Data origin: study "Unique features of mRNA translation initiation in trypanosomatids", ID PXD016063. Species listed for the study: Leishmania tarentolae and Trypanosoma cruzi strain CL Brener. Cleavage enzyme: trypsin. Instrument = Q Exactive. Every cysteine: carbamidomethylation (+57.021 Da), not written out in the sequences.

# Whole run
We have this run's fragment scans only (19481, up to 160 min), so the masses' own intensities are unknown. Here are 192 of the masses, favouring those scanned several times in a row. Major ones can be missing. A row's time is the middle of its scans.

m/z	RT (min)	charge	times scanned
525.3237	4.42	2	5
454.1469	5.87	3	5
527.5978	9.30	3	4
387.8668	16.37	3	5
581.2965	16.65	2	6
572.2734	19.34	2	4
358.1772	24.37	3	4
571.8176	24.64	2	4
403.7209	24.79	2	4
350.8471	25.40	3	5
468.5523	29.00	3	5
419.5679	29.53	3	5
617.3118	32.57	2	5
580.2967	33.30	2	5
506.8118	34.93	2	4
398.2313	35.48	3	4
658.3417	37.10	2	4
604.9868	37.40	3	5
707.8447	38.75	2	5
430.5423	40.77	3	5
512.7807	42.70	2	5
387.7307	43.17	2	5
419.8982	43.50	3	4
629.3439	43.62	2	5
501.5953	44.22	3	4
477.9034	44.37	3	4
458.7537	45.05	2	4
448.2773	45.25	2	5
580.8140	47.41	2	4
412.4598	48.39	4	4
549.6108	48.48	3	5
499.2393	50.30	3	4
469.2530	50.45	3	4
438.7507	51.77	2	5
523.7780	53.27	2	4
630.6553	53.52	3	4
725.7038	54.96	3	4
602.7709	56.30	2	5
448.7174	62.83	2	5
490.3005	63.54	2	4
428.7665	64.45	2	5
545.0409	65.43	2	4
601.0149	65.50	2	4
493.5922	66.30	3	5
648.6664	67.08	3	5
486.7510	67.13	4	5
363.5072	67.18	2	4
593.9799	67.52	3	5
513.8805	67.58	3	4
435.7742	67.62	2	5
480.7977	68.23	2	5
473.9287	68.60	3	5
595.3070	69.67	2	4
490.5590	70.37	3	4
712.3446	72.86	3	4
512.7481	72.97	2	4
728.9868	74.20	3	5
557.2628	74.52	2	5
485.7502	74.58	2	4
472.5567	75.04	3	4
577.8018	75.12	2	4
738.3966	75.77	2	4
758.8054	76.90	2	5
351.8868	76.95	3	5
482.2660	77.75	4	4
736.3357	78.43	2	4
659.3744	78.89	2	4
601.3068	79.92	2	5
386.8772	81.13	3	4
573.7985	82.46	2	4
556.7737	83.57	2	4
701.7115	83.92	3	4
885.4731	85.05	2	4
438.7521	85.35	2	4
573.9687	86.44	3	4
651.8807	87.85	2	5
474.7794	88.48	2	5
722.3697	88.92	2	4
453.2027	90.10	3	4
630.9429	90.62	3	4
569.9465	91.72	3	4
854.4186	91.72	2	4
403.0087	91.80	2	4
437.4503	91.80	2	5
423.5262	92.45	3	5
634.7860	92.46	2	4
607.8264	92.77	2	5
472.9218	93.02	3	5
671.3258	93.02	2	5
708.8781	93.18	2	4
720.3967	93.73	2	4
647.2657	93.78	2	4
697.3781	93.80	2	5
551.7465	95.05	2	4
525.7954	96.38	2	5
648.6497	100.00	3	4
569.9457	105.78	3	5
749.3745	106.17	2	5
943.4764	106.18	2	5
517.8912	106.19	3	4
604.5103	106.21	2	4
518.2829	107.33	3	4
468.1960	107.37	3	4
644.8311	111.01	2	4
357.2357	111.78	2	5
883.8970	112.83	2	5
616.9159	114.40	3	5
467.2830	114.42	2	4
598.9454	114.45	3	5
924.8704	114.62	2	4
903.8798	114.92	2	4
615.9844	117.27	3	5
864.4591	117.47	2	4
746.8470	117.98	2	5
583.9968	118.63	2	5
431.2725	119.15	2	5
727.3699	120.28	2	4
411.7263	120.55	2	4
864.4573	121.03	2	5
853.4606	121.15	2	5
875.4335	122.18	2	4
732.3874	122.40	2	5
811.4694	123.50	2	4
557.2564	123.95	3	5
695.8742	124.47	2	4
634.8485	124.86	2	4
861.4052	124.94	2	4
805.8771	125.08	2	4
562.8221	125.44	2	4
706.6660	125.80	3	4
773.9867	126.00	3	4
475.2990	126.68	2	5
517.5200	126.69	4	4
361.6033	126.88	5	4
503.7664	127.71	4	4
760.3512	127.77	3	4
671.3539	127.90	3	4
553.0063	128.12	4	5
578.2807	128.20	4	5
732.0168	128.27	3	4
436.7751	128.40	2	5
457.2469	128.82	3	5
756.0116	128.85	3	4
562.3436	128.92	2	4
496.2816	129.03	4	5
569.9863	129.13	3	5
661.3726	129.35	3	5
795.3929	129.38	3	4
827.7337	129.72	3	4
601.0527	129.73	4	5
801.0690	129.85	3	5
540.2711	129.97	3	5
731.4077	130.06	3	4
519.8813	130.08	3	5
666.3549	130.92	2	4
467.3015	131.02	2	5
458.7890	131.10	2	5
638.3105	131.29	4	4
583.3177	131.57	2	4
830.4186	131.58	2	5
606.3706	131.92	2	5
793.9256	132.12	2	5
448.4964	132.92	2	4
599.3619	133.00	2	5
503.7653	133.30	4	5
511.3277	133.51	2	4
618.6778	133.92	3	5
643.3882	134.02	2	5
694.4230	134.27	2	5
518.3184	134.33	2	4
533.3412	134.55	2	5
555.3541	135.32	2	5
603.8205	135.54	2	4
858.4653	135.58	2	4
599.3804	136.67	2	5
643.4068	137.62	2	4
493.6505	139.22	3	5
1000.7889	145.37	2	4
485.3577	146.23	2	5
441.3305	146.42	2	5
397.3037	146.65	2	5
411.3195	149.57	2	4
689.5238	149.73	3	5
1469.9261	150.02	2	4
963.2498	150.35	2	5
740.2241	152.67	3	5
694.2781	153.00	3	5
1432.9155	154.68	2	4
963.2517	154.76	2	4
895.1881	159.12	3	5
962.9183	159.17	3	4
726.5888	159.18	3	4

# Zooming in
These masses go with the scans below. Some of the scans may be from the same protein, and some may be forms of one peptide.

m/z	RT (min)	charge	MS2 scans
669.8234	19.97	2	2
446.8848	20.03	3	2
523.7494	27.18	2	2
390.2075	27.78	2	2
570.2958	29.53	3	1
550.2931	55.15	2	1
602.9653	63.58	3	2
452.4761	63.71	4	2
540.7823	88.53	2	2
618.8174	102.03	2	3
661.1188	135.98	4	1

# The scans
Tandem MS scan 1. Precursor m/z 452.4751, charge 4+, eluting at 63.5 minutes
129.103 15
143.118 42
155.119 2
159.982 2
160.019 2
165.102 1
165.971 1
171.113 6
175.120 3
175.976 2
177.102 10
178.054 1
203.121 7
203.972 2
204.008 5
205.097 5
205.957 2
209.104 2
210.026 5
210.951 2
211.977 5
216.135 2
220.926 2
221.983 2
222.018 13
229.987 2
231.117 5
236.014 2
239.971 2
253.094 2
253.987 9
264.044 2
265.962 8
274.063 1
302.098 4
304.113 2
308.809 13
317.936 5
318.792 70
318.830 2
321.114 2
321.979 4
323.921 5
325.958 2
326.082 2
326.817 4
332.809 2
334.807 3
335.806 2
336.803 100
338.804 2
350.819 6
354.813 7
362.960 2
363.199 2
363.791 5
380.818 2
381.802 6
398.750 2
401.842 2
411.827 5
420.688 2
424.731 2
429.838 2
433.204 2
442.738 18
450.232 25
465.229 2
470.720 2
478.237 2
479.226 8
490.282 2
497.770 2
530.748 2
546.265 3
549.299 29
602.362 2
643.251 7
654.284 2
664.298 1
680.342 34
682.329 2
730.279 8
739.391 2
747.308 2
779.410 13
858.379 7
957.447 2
Peak assignments: 175.120 = y1 +R | 363.199 = y3 +TS | 450.232 = y4 +S | 549.299 = y5 +V | 680.342 = y6 +M | 779.410 = y7 +V | 497.770 = y9²⁺ +SK | 478.237 = y13³⁺ | 546.265 = y15³⁺ +GF | 171.113 = b2 +AV | 433.204 = y4-NH3 | 143.118 = a2
Matches: {"AVGFAHDDSKVMVSTSR": "99%"}
Protein: Eukaryotic translation initiation factor 3 subunit I (Tc00.1047053511589.230, Q4DNQ4, Trypanosoma cruzi)

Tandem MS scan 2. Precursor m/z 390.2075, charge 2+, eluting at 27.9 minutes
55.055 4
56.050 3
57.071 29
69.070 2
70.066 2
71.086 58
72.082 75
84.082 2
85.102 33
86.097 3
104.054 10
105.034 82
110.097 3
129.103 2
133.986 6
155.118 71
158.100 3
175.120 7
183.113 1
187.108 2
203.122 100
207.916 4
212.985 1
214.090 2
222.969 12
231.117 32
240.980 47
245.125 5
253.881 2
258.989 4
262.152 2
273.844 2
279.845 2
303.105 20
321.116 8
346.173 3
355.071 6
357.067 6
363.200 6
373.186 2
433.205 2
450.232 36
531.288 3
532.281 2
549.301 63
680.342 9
Against scan 1, the neutral mass is about 1027.47 Da lighter. The peaks in common include scan 1's y1, y3, y4, y5 and y6.
Peak assignments: 175.120 = y1 +R | 262.152 = y2 +S | 363.200 = y3 +T | 450.232 = y4 +S | 549.301 = y5 +V | 680.342 = y6 +M | 231.117 = b2 +VM | 245.125 = y2-NH3 | 346.173 = y3-NH3 | 433.205 = y4-NH3 | 531.288 = y5-H2O | 203.122 = a2 | 187.108 = int VS | 72.082 = imm(V) | 104.054 = imm(M)
Matches: {"VMVSTSR": "99%"}
Protein: Eukaryotic translation initiation factor 3 subunit I (Tc00.1047053511589.230, Q4DNQ4, Trypanosoma cruzi)

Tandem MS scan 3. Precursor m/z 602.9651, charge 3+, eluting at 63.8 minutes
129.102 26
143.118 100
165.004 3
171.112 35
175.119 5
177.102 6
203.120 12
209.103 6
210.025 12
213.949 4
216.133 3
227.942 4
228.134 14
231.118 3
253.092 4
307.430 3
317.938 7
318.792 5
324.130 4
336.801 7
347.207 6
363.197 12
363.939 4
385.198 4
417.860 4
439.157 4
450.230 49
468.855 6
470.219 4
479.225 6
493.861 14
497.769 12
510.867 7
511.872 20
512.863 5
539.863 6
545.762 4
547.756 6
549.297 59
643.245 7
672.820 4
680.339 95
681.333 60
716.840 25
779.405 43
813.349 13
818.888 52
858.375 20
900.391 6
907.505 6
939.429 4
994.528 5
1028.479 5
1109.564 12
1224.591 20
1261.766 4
Same neutral mass as scan 1, in a different charge state and at about the same time. Recurring here: that scan's b2, y1, y3, y4, y5, y6, y7 and y9²⁺.
Peak assignments: 175.119 = y1 +R | 363.197 = y3 +TS | 450.230 = y4 +S | 549.297 = y5 +V | 680.339 = y6 +M | 779.405 = y7 +V | 907.505 = y8 +K | 994.528 = y9 +S | 497.769 = y9²⁺ | 1109.564 = y10 +D | 1224.591 = y11 +D | 681.333 = y12²⁺ +H | 716.840 = y13²⁺ +A | 818.888 = y15²⁺ +GF | 171.112 = b2 +AV | 228.134 = b3 +G | 813.349 = b8 | 900.391 = b9 +S | 1028.479 = b10 +K | 672.820 = y12-NH3²⁺ | 143.118 = a2 | 203.120 = int VM-CO | 209.103 = int AH | 216.133 = int SK | 231.118 = int VM | 253.092 = int HD | 324.130 = int AHD | 439.157 = int AHDD
Matches: {"AVGFAHDDSKVMVSTSR": "99%"}
Protein: Eukaryotic translation initiation factor 3 subunit I (Tc00.1047053511589.230, Q4DNQ4, Trypanosoma cruzi)

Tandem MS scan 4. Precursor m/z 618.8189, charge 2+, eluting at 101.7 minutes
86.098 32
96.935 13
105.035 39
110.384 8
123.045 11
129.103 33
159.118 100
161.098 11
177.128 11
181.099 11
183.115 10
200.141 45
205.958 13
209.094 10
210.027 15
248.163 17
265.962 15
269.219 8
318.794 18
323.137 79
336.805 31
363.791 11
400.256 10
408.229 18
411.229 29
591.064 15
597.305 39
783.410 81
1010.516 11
Peak assignments: 248.163 = y2 +TK | 411.229 = y3 +Y | 597.305 = y4 +W | 783.410 = y6 +SV | 1010.516 = y8 +NI | 129.103 = y1-H2O | 209.094 = b2-H2O | 323.137 = b3-H2O | 86.098 = imm(L/I)
Matches: {"EPNISVWYTK": "99%"}
Protein: Eukaryotic translation initiation factor 3 subunit I (Tc00.1047053511589.230, Q4DNQ4, Trypanosoma cruzi)

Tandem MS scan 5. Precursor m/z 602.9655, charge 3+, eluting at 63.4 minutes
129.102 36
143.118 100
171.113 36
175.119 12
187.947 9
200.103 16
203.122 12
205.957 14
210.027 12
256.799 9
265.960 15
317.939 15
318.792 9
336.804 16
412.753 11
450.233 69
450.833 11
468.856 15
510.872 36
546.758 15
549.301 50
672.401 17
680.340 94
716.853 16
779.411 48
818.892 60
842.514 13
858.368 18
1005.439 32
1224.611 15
The same precursor as scan 3 and at about the same time. The peaks in common include that scan's y1, y4, y5, y6, y7, y11, y13²⁺ and y15²⁺.
Peak assignments: 175.119 = y1 +R | 450.233 = y4 +STS | 549.301 = y5 +V | 680.340 = y6 +M | 779.411 = y7 +V | 1224.611 = y11 | 716.853 = y13²⁺ +AH | 818.892 = y15²⁺ +GF | 171.113 = b2 +AV | 143.118 = a2
Matches: {"AVGFAHDDSKVMVSTSR": "99%"}
Protein: Eukaryotic translation initiation factor 3 subunit I (Tc00.1047053511589.230, Q4DNQ4, Trypanosoma cruzi)

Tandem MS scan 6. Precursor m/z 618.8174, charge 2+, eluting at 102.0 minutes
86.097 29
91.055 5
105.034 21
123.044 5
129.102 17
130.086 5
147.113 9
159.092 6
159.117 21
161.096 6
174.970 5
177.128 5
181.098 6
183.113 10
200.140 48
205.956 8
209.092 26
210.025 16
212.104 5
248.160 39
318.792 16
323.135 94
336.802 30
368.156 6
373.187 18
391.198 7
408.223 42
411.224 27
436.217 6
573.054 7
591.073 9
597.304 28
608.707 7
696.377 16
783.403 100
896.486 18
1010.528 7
Same precursor as scan 4 and at about the same time. The peaks in common include scan 4's y2, y3, y4, y6 and y8.
Peak assignments: 147.113 = y1 +K | 248.160 = y2 +T | 411.224 = y3 +Y | 597.304 = y4 +W | 696.377 = y5 +V | 783.403 = y6 +S | 896.486 = y7 +I | 1010.528 = y8 +N | 129.102 = y1-H2O | 130.086 = y1-NH3 | 209.092 = b2-H2O | 323.135 = b3-H2O | 436.217 = b4-H2O | 212.104 = int PN | 373.187 = int SVW | 86.097 = imm(L/I) | 159.092 = imm(W)
Matches: {"EPNISVWYTK": "99%"}
Protein: Eukaryotic translation initiation factor 3 subunit I (Tc00.1047053511589.230, Q4DNQ4, Trypanosoma cruzi)

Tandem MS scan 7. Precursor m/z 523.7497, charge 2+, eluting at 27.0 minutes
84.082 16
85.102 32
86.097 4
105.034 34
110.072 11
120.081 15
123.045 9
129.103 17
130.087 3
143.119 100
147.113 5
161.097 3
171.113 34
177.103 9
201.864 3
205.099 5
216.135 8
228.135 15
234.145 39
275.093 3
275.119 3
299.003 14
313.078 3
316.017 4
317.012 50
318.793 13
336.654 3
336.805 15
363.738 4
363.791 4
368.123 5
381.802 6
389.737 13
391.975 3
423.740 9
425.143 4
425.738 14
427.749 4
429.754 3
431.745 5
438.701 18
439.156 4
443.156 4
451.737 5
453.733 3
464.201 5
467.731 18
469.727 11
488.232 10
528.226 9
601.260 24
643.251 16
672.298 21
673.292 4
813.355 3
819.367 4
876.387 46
Against scan 3, the neutral mass is about 760.39 Da lighter. Shared peaks include that scan's b2, b3 and b8. Moved by the same mass, divided by the ion's charge: that scan's y8 to 147.113 (y1 here), y9 to 234.145 (y2 here), y11 to 464.201 (y4 here), y13²⁺ to 336.654 (y6²⁺ here), y15²⁺ to 438.701 (y8²⁺ here).
Peak assignments: 147.113 = y1 +K | 234.145 = y2 +S | 464.201 = y4 +DD | 601.260 = y5 +H | 672.298 = y6 +A | 336.654 = y6²⁺ | 819.367 = y7 +F | 876.387 = y8 +G | 438.701 = y8²⁺ | 488.232 = y9²⁺ +V | 171.113 = b2 +AV | 228.135 = b3 +G | 813.355 = b8 | 129.103 = y1-H2O | 130.087 = y1-NH3 | 216.135 = y2-H2O | 143.119 = a2 | 177.103 = int GF-CO | 205.099 = int GF | 368.123 = int HDD | 439.156 = int AHDD | 84.082 = imm(K-NH3) | 110.072 = imm(H) | 120.081 = imm(F)
Matches: {"AVGFAHDDSK": "99%"}
Protein: Eukaryotic translation initiation factor 3 subunit I (Tc00.1047053511589.230, Q4DNQ4, Trypanosoma cruzi)

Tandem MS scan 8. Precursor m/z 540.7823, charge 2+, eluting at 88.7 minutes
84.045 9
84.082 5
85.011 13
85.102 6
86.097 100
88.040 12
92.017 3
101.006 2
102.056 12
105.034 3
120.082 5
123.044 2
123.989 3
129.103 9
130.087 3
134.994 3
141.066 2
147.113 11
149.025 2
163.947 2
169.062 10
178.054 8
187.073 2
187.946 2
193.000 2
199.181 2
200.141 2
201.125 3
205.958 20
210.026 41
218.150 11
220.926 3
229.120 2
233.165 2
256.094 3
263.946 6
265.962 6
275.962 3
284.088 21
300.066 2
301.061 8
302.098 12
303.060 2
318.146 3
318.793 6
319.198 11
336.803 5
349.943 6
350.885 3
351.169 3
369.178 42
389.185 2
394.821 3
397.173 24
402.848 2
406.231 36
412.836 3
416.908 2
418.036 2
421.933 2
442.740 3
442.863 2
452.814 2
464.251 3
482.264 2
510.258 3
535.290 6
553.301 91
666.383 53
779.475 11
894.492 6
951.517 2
Peak assignments: 147.113 = y1 +K | 218.150 = y2 +A | 319.198 = y3 +T | 406.231 = y4 +S | 553.301 = y5 +F | 666.383 = y6 +L | 779.475 = y7 +L | 894.492 = y8 +D | 951.517 = y9 +G | 187.073 = b2 +EG | 302.098 = b3 +D | 129.103 = y1-H2O | 130.087 = y1-NH3 | 200.141 = y2-H2O | 201.125 = y2-NH3 | 535.290 = y5-H2O | 169.062 = b2-H2O | 284.088 = b3-H2O | 397.173 = b4-H2O | 510.258 = b5-H2O | 102.056 = a1 | 229.120 = int DL | 84.045 = imm(E-H2O) | 84.082 = imm(K-NH3) | 86.097 = imm(L/I) | 88.040 = imm(D) | 120.082 = imm(F)
Matches: {"EGDLLFSTAK": "99%"}
Protein: Eukaryotic translation initiation factor 3 subunit I (Tc00.1047053511589.230, Q4DNQ4, Trypanosoma cruzi)

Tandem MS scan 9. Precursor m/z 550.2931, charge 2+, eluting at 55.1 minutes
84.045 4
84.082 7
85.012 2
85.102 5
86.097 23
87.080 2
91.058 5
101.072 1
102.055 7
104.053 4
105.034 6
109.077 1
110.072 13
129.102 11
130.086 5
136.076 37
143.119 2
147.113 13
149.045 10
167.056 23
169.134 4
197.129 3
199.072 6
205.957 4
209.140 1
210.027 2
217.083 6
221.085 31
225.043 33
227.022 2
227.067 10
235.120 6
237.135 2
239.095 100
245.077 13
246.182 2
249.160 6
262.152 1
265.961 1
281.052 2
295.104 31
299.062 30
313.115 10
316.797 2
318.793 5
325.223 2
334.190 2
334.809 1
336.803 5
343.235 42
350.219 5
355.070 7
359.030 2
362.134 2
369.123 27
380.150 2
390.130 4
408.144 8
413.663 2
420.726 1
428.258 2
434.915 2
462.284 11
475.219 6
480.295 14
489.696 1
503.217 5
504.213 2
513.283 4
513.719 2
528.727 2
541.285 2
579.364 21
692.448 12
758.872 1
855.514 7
Peak assignments: 147.113 = y1 +K | 246.182 = y2 +V | 343.235 = y3 +P | 480.295 = y4 +H | 579.364 = y5 +V | 692.448 = y6 +I | 855.514 = y7 +Y | 428.258 = y7²⁺ | 245.077 = b2 +ED | 408.144 = b3 +Y | 129.102 = y1-H2O | 130.086 = y1-NH3 | 325.223 = y3-H2O | 462.284 = y4-H2O | 227.067 = b2-H2O | 390.130 = b3-H2O | 503.217 = b4-H2O | 102.055 = a1 | 217.083 = a2 | 380.150 = a3 | 541.285 = prec-H2O²⁺ | 334.190 = int VHP | 350.219 = int IVH | 513.283 = int YIVH | 84.045 = imm(E-H2O) | 84.082 = imm(K-NH3) | 86.097 = imm(L/I) | 110.072 = imm(H) | 136.076 = imm(Y)
Matches: {"EDYIVHPVK": "99%"}
Protein: Eukaryotic translation initiation factor 3 subunit I (Tc00.1047053511589.230, Q4DNQ4, Trypanosoma cruzi)

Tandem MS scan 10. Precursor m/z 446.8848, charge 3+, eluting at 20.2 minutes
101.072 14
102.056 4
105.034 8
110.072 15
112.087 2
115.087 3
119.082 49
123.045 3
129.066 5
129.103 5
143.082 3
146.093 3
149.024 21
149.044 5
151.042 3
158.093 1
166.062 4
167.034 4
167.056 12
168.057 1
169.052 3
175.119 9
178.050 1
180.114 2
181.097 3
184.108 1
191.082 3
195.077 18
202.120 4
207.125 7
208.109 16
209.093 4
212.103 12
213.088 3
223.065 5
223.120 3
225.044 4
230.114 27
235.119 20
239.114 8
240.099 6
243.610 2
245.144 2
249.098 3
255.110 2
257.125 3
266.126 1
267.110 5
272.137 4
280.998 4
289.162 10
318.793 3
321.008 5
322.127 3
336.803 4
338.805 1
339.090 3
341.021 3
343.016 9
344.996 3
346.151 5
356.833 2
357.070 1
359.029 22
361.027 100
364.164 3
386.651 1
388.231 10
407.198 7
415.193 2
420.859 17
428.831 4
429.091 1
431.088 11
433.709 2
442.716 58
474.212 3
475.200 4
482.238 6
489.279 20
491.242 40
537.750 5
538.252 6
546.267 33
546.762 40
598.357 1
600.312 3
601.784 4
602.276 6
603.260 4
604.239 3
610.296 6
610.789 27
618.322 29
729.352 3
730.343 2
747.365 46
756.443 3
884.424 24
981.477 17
Peak assignments: 175.119 = y1 +R | 289.162 = y2 +N | 388.231 = y3 +V | 489.279 = y4 +T | 245.144 = y4²⁺ | 618.322 = y5 +E | 747.365 = y6 +E | 884.424 = y7 +H | 442.716 = y7²⁺ | 981.477 = y8 +P | 491.242 = y8²⁺ | 230.114 = b2 +TQ | 158.093 = y1-NH3 | 272.137 = y2-NH3 | 600.312 = y5-H2O | 729.352 = y6-H2O | 730.343 = y6-NH3 | 433.709 = y7-H2O²⁺ | 482.238 = y8-H2O²⁺ | 546.267 = y9-H2O²⁺ | 546.762 = y9-NH3²⁺ | 610.296 = y10-H2O²⁺ | 610.789 = y10-NH3²⁺ | 212.103 = b2-H2O | 213.088 = b2-NH3 | 202.120 = a2 | 207.125 = int PH-CO | 235.119 = int PH | 239.114 = int HE-CO | 249.098 = int HE-H2O | 257.125 = int QQ | 267.110 = int HE | 346.151 = int PHE-H2O | 364.164 = int PHE | 101.072 = imm(Q) | 102.056 = imm(E) | 110.072 = imm(H) | 112.087 = imm(R-NH3)
Matches: {"TQQPHEETVNR": "99%"}
Protein: Eukaryotic translation initiation factor 3 subunit I (Tc00.1047053511589.230, Q4DNQ4, Trypanosoma cruzi)

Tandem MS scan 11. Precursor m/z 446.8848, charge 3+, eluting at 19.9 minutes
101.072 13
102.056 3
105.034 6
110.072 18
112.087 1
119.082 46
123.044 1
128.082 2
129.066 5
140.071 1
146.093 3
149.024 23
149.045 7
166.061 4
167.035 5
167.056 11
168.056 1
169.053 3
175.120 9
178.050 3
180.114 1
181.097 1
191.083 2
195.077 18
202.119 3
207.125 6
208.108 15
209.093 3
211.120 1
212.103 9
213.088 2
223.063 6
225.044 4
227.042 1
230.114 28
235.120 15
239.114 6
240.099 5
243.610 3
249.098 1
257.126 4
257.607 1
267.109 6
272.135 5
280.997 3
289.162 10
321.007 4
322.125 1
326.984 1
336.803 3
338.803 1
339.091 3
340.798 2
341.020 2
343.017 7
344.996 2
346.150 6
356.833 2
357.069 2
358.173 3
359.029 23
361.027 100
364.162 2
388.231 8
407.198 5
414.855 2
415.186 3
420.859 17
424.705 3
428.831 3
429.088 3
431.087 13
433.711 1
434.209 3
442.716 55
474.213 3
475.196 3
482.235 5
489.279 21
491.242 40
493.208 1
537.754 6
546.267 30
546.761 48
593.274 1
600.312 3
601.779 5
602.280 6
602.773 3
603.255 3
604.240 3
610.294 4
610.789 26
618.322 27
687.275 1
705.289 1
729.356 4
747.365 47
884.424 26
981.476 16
Same precursor as scan 10 and at about the same time. The peaks in common include that scan's y3, y4, y5, y6, y7, y7²⁺, y8 and y8²⁺.
Peak assignments: 175.120 = y1 +R | 289.162 = y2 +N | 388.231 = y3 +V | 489.279 = y4 +T | 618.322 = y5 +E | 747.365 = y6 +E | 884.424 = y7 +H | 442.716 = y7²⁺ | 981.476 = y8 +P | 491.242 = y8²⁺ | 230.114 = b2 +TQ | 358.173 = b3 +Q | 272.135 = y2-NH3 | 600.312 = y5-H2O | 729.356 = y6-H2O | 433.711 = y7-H2O²⁺ | 482.235 = y8-H2O²⁺ | 546.267 = y9-H2O²⁺ | 546.761 = y9-NH3²⁺ | 610.294 = y10-H2O²⁺ | 610.789 = y10-NH3²⁺ | 212.103 = b2-H2O | 213.088 = b2-NH3 | 202.119 = a2 | 207.125 = int PH-CO | 235.120 = int PH | 239.114 = int HE-CO | 249.098 = int HE-H2O | 257.126 = int QQ | 267.109 = int HE | 346.150 = int PHE-H2O | 364.162 = int PHE | 493.208 = int PHEE | 101.072 = imm(Q) | 102.056 = imm(E) | 110.072 = imm(H) | 112.087 = imm(R-NH3)
Matches: {"TQQPHEETVNR": "99%"}
Protein: Eukaryotic translation initiation factor 3 subunit I (Tc00.1047053511589.230, Q4DNQ4, Trypanosoma cruzi)

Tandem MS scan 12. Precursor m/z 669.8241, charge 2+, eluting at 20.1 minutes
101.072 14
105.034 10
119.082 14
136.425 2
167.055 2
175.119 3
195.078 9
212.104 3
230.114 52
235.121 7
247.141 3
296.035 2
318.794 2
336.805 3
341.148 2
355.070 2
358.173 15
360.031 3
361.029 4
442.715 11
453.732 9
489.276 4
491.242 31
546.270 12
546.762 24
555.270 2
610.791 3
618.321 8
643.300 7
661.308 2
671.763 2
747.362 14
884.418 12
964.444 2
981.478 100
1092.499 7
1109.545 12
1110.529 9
The same neutral mass as scan 10, in a different charge state and at about the same time. Recurring here: that scan's y1, y4, y5, y6, y7, y7²⁺, y8 and y8²⁺.
Peak assignments: 175.119 = y1 +R | 489.276 = y4 +TVN | 618.321 = y5 +E | 747.362 = y6 +E | 884.418 = y7 +H | 442.715 = y7²⁺ | 981.478 = y8 +P | 491.242 = y8²⁺ | 1109.545 = y9 +Q | 555.270 = y9²⁺ | 230.114 = b2 +TQ | 358.173 = b3 +Q | 964.444 = y8-NH3 | 1092.499 = y9-NH3 | 546.270 = y9-H2O²⁺ | 546.762 = y9-NH3²⁺ | 610.791 = y10-NH3²⁺ | 212.104 = b2-H2O | 341.148 = b3-NH3 | 661.308 = prec-NH3²⁺ | 235.121 = int PH | 101.072 = imm(Q)
Matches: {"TQQPHEETVNR": "99%"}
Protein: Eukaryotic translation initiation factor 3 subunit I (Tc00.1047053511589.230, Q4DNQ4, Trypanosoma cruzi)

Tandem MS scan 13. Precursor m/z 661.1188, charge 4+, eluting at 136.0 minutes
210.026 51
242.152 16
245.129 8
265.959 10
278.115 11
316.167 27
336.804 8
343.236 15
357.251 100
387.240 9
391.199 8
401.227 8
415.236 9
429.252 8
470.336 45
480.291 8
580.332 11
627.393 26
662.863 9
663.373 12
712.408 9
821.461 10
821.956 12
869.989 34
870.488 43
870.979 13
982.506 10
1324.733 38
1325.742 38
Peak assignments: 343.236 = y3 +PVK | 480.291 = y4 +H | 1324.733 = y11 | 662.863 = y11²⁺ | 712.408 = y12²⁺ +V | 821.461 = y14²⁺ +FA | 869.989 = y15²⁺ +P | 580.332 = y15³⁺ | 316.167 = int PFA | 391.199 = int LYN | 415.236 = int PFAV | 429.252 = int LPFA | 821.956 = y14²⁺ iso1 | 870.488 = y15²⁺ iso1 | 1325.742 = y11 iso1
Matches: {"SAIQLYNLPFAVPKEDYIVHPVK": "85%"}
Protein: Eukaryotic translation initiation factor 3 subunit I (Tc00.1047053511589.230, Q4DNQ4, Trypanosoma cruzi)

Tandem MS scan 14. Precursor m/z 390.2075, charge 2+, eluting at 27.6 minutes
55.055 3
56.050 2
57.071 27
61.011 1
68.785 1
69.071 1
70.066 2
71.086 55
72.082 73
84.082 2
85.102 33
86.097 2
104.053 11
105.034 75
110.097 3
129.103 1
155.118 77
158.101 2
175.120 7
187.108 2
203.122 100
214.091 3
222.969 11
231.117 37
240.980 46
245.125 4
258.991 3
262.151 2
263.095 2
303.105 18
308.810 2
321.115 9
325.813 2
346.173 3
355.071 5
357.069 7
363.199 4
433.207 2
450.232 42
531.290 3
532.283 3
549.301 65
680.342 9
The same precursor as scan 2 and at about the same time. Recurring here: scan 2's b2, y1, y2, y3, y4, y5 and y6.
Peak assignments: 175.120 = y1 +R | 262.151 = y2 +S | 363.199 = y3 +T | 450.232 = y4 +S | 549.301 = y5 +V | 680.342 = y6 +M | 231.117 = b2 +VM | 245.125 = y2-NH3 | 346.173 = y3-NH3 | 433.207 = y4-NH3 | 531.290 = y5-H2O | 203.122 = a2 | 187.108 = int VS | 72.082 = imm(V) | 104.053 = imm(M)
Matches: {"VMVSTSR": "99%"}
Protein: Eukaryotic translation initiation factor 3 subunit I (Tc00.1047053511589.230, Q4DNQ4, Trypanosoma cruzi)

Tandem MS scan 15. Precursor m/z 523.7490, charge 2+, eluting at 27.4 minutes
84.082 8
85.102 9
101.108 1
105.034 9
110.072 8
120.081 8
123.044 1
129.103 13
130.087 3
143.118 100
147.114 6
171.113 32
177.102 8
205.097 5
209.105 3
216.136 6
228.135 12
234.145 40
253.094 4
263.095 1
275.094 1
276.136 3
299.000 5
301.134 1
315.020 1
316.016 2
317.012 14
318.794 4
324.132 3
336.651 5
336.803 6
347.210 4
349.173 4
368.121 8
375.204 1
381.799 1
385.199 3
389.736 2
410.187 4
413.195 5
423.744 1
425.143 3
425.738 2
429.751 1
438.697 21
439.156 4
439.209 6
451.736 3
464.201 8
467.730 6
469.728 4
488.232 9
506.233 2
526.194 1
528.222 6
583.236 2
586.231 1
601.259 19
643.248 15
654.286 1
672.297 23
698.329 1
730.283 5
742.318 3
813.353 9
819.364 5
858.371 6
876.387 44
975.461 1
The same precursor as scan 7 and at about the same time. Recurring here: that scan's y4, y5, y6, y6²⁺, y7, y8, y8²⁺ and y9²⁺.
Peak assignments: 147.114 = y1 +K | 234.145 = y2 +S | 349.173 = y3 +D | 464.201 = y4 +D | 601.259 = y5 +H | 301.134 = y5²⁺ | 672.297 = y6 +A | 336.651 = y6²⁺ | 819.364 = y7 +F | 410.187 = y7²⁺ | 876.387 = y8 +G | 438.697 = y8²⁺ | 975.461 = y9 +V | 488.232 = y9²⁺ | 171.113 = b2 +AV | 228.135 = b3 +G | 375.204 = b4 +F | 698.329 = b7 +AHD | 813.353 = b8 +D | 129.103 = y1-H2O | 130.087 = y1-NH3 | 216.136 = y2-H2O | 654.286 = y6-H2O | 858.371 = y8-H2O | 143.118 = a2 | 347.210 = a4 | 177.102 = int GF-CO | 205.097 = int GF | 209.105 = int AH | 253.094 = int HD | 276.136 = int GFA | 324.132 = int AHD | 368.121 = int HDD | 413.195 = int GFAH | 439.156 = int AHDD | 84.082 = imm(K-NH3) | 101.108 = imm(K) | 110.072 = imm(H) | 120.081 = imm(F)
Matches: {"AVGFAHDDSK": "99%"}
Protein: Eukaryotic translation initiation factor 3 subunit I (Tc00.1047053511589.230, Q4DNQ4, Trypanosoma cruzi)

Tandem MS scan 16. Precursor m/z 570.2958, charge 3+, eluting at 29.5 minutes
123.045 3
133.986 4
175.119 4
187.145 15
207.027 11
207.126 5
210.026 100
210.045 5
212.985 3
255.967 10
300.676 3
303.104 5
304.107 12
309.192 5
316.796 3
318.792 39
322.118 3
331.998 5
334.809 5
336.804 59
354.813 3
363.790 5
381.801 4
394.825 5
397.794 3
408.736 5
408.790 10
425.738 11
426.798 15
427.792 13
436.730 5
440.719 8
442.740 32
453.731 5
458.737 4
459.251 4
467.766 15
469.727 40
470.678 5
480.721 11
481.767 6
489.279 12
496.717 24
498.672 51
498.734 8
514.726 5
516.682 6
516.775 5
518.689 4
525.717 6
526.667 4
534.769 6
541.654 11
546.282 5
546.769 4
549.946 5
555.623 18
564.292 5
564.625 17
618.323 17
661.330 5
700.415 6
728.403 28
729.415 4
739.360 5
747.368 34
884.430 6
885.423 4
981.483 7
Relative to scan 12, this peptide measures about 370.23 Da heavier. Recurring here: scan 12's y1, y4, y5, y6, y7 and y8. Moved by the same mass: scan 12's b3 to 728.403 (b6 here).
Peak assignments: 175.119 = y1 +R | 489.279 = y4 +TVN | 618.323 = y5 +E | 747.368 = y6 +E | 884.430 = y7 +H | 981.483 = y8 +P | 300.676 = b5²⁺ | 728.403 = b6 +Q | 481.767 = b8²⁺ +PH | 546.282 = b9²⁺ +E | 661.330 = b11²⁺ +ET | 739.360 = y12-NH3²⁺ | 187.145 = a2 | 700.415 = a6 | 564.292 = prec-H2O³⁺ | 564.625 = prec-NH3³⁺
Matches: {"TIRTQQPHEETVNR": "99%"}
Protein: Eukaryotic translation initiation factor 3 subunit I (Tc00.1047053511589.230, Q4DNQ4, Trypanosoma cruzi)

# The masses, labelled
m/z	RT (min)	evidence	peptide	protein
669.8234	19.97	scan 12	TQQPHEETVNR	Eukaryotic translation initiation factor 3 subunit I (Q4DNQ4)
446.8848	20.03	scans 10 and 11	TQQPHEETVNR	Eukaryotic translation initiation factor 3 subunit I (Q4DNQ4)
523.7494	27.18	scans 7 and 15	AVGFAHDDSK	Eukaryotic translation initiation factor 3 subunit I (Q4DNQ4)
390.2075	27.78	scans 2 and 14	VMVSTSR	Eukaryotic translation initiation factor 3 subunit I (Q4DNQ4)
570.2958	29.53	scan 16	TIRTQQPHEETVNR	Eukaryotic translation initiation factor 3 subunit I (Q4DNQ4)
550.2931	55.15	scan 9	EDYIVHPVK	Eukaryotic translation initiation factor 3 subunit I (Q4DNQ4)
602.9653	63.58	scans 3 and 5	AVGFAHDDSKVMVSTSR	Eukaryotic translation initiation factor 3 subunit I (Q4DNQ4)
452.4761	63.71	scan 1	AVGFAHDDSKVMVSTSR	Eukaryotic translation initiation factor 3 subunit I (Q4DNQ4)
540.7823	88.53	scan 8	EGDLLFSTAK	Eukaryotic translation initiation factor 3 subunit I (Q4DNQ4)
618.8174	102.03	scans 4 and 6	EPNISVWYTK	Eukaryotic translation initiation factor 3 subunit I (Q4DNQ4)
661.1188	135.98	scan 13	SAIQLYNLPFAVPKEDYIVHPVK	Eukaryotic translation initiation factor 3 subunit I (Q4DNQ4)

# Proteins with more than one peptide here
- Scans 1, 2, 3, 4, 5, 6, 7, 8, 9, 10, 11, 12, 13, 14, 15 and 16: 9 peptides of Eukaryotic translation initiation factor 3 subunit I (Tc00.1047053511589.230, Q4DNQ4, Trypanosoma cruzi). These scans cover residues 23-42, 99-115, 121-143 and 190-203 of its 342 residues.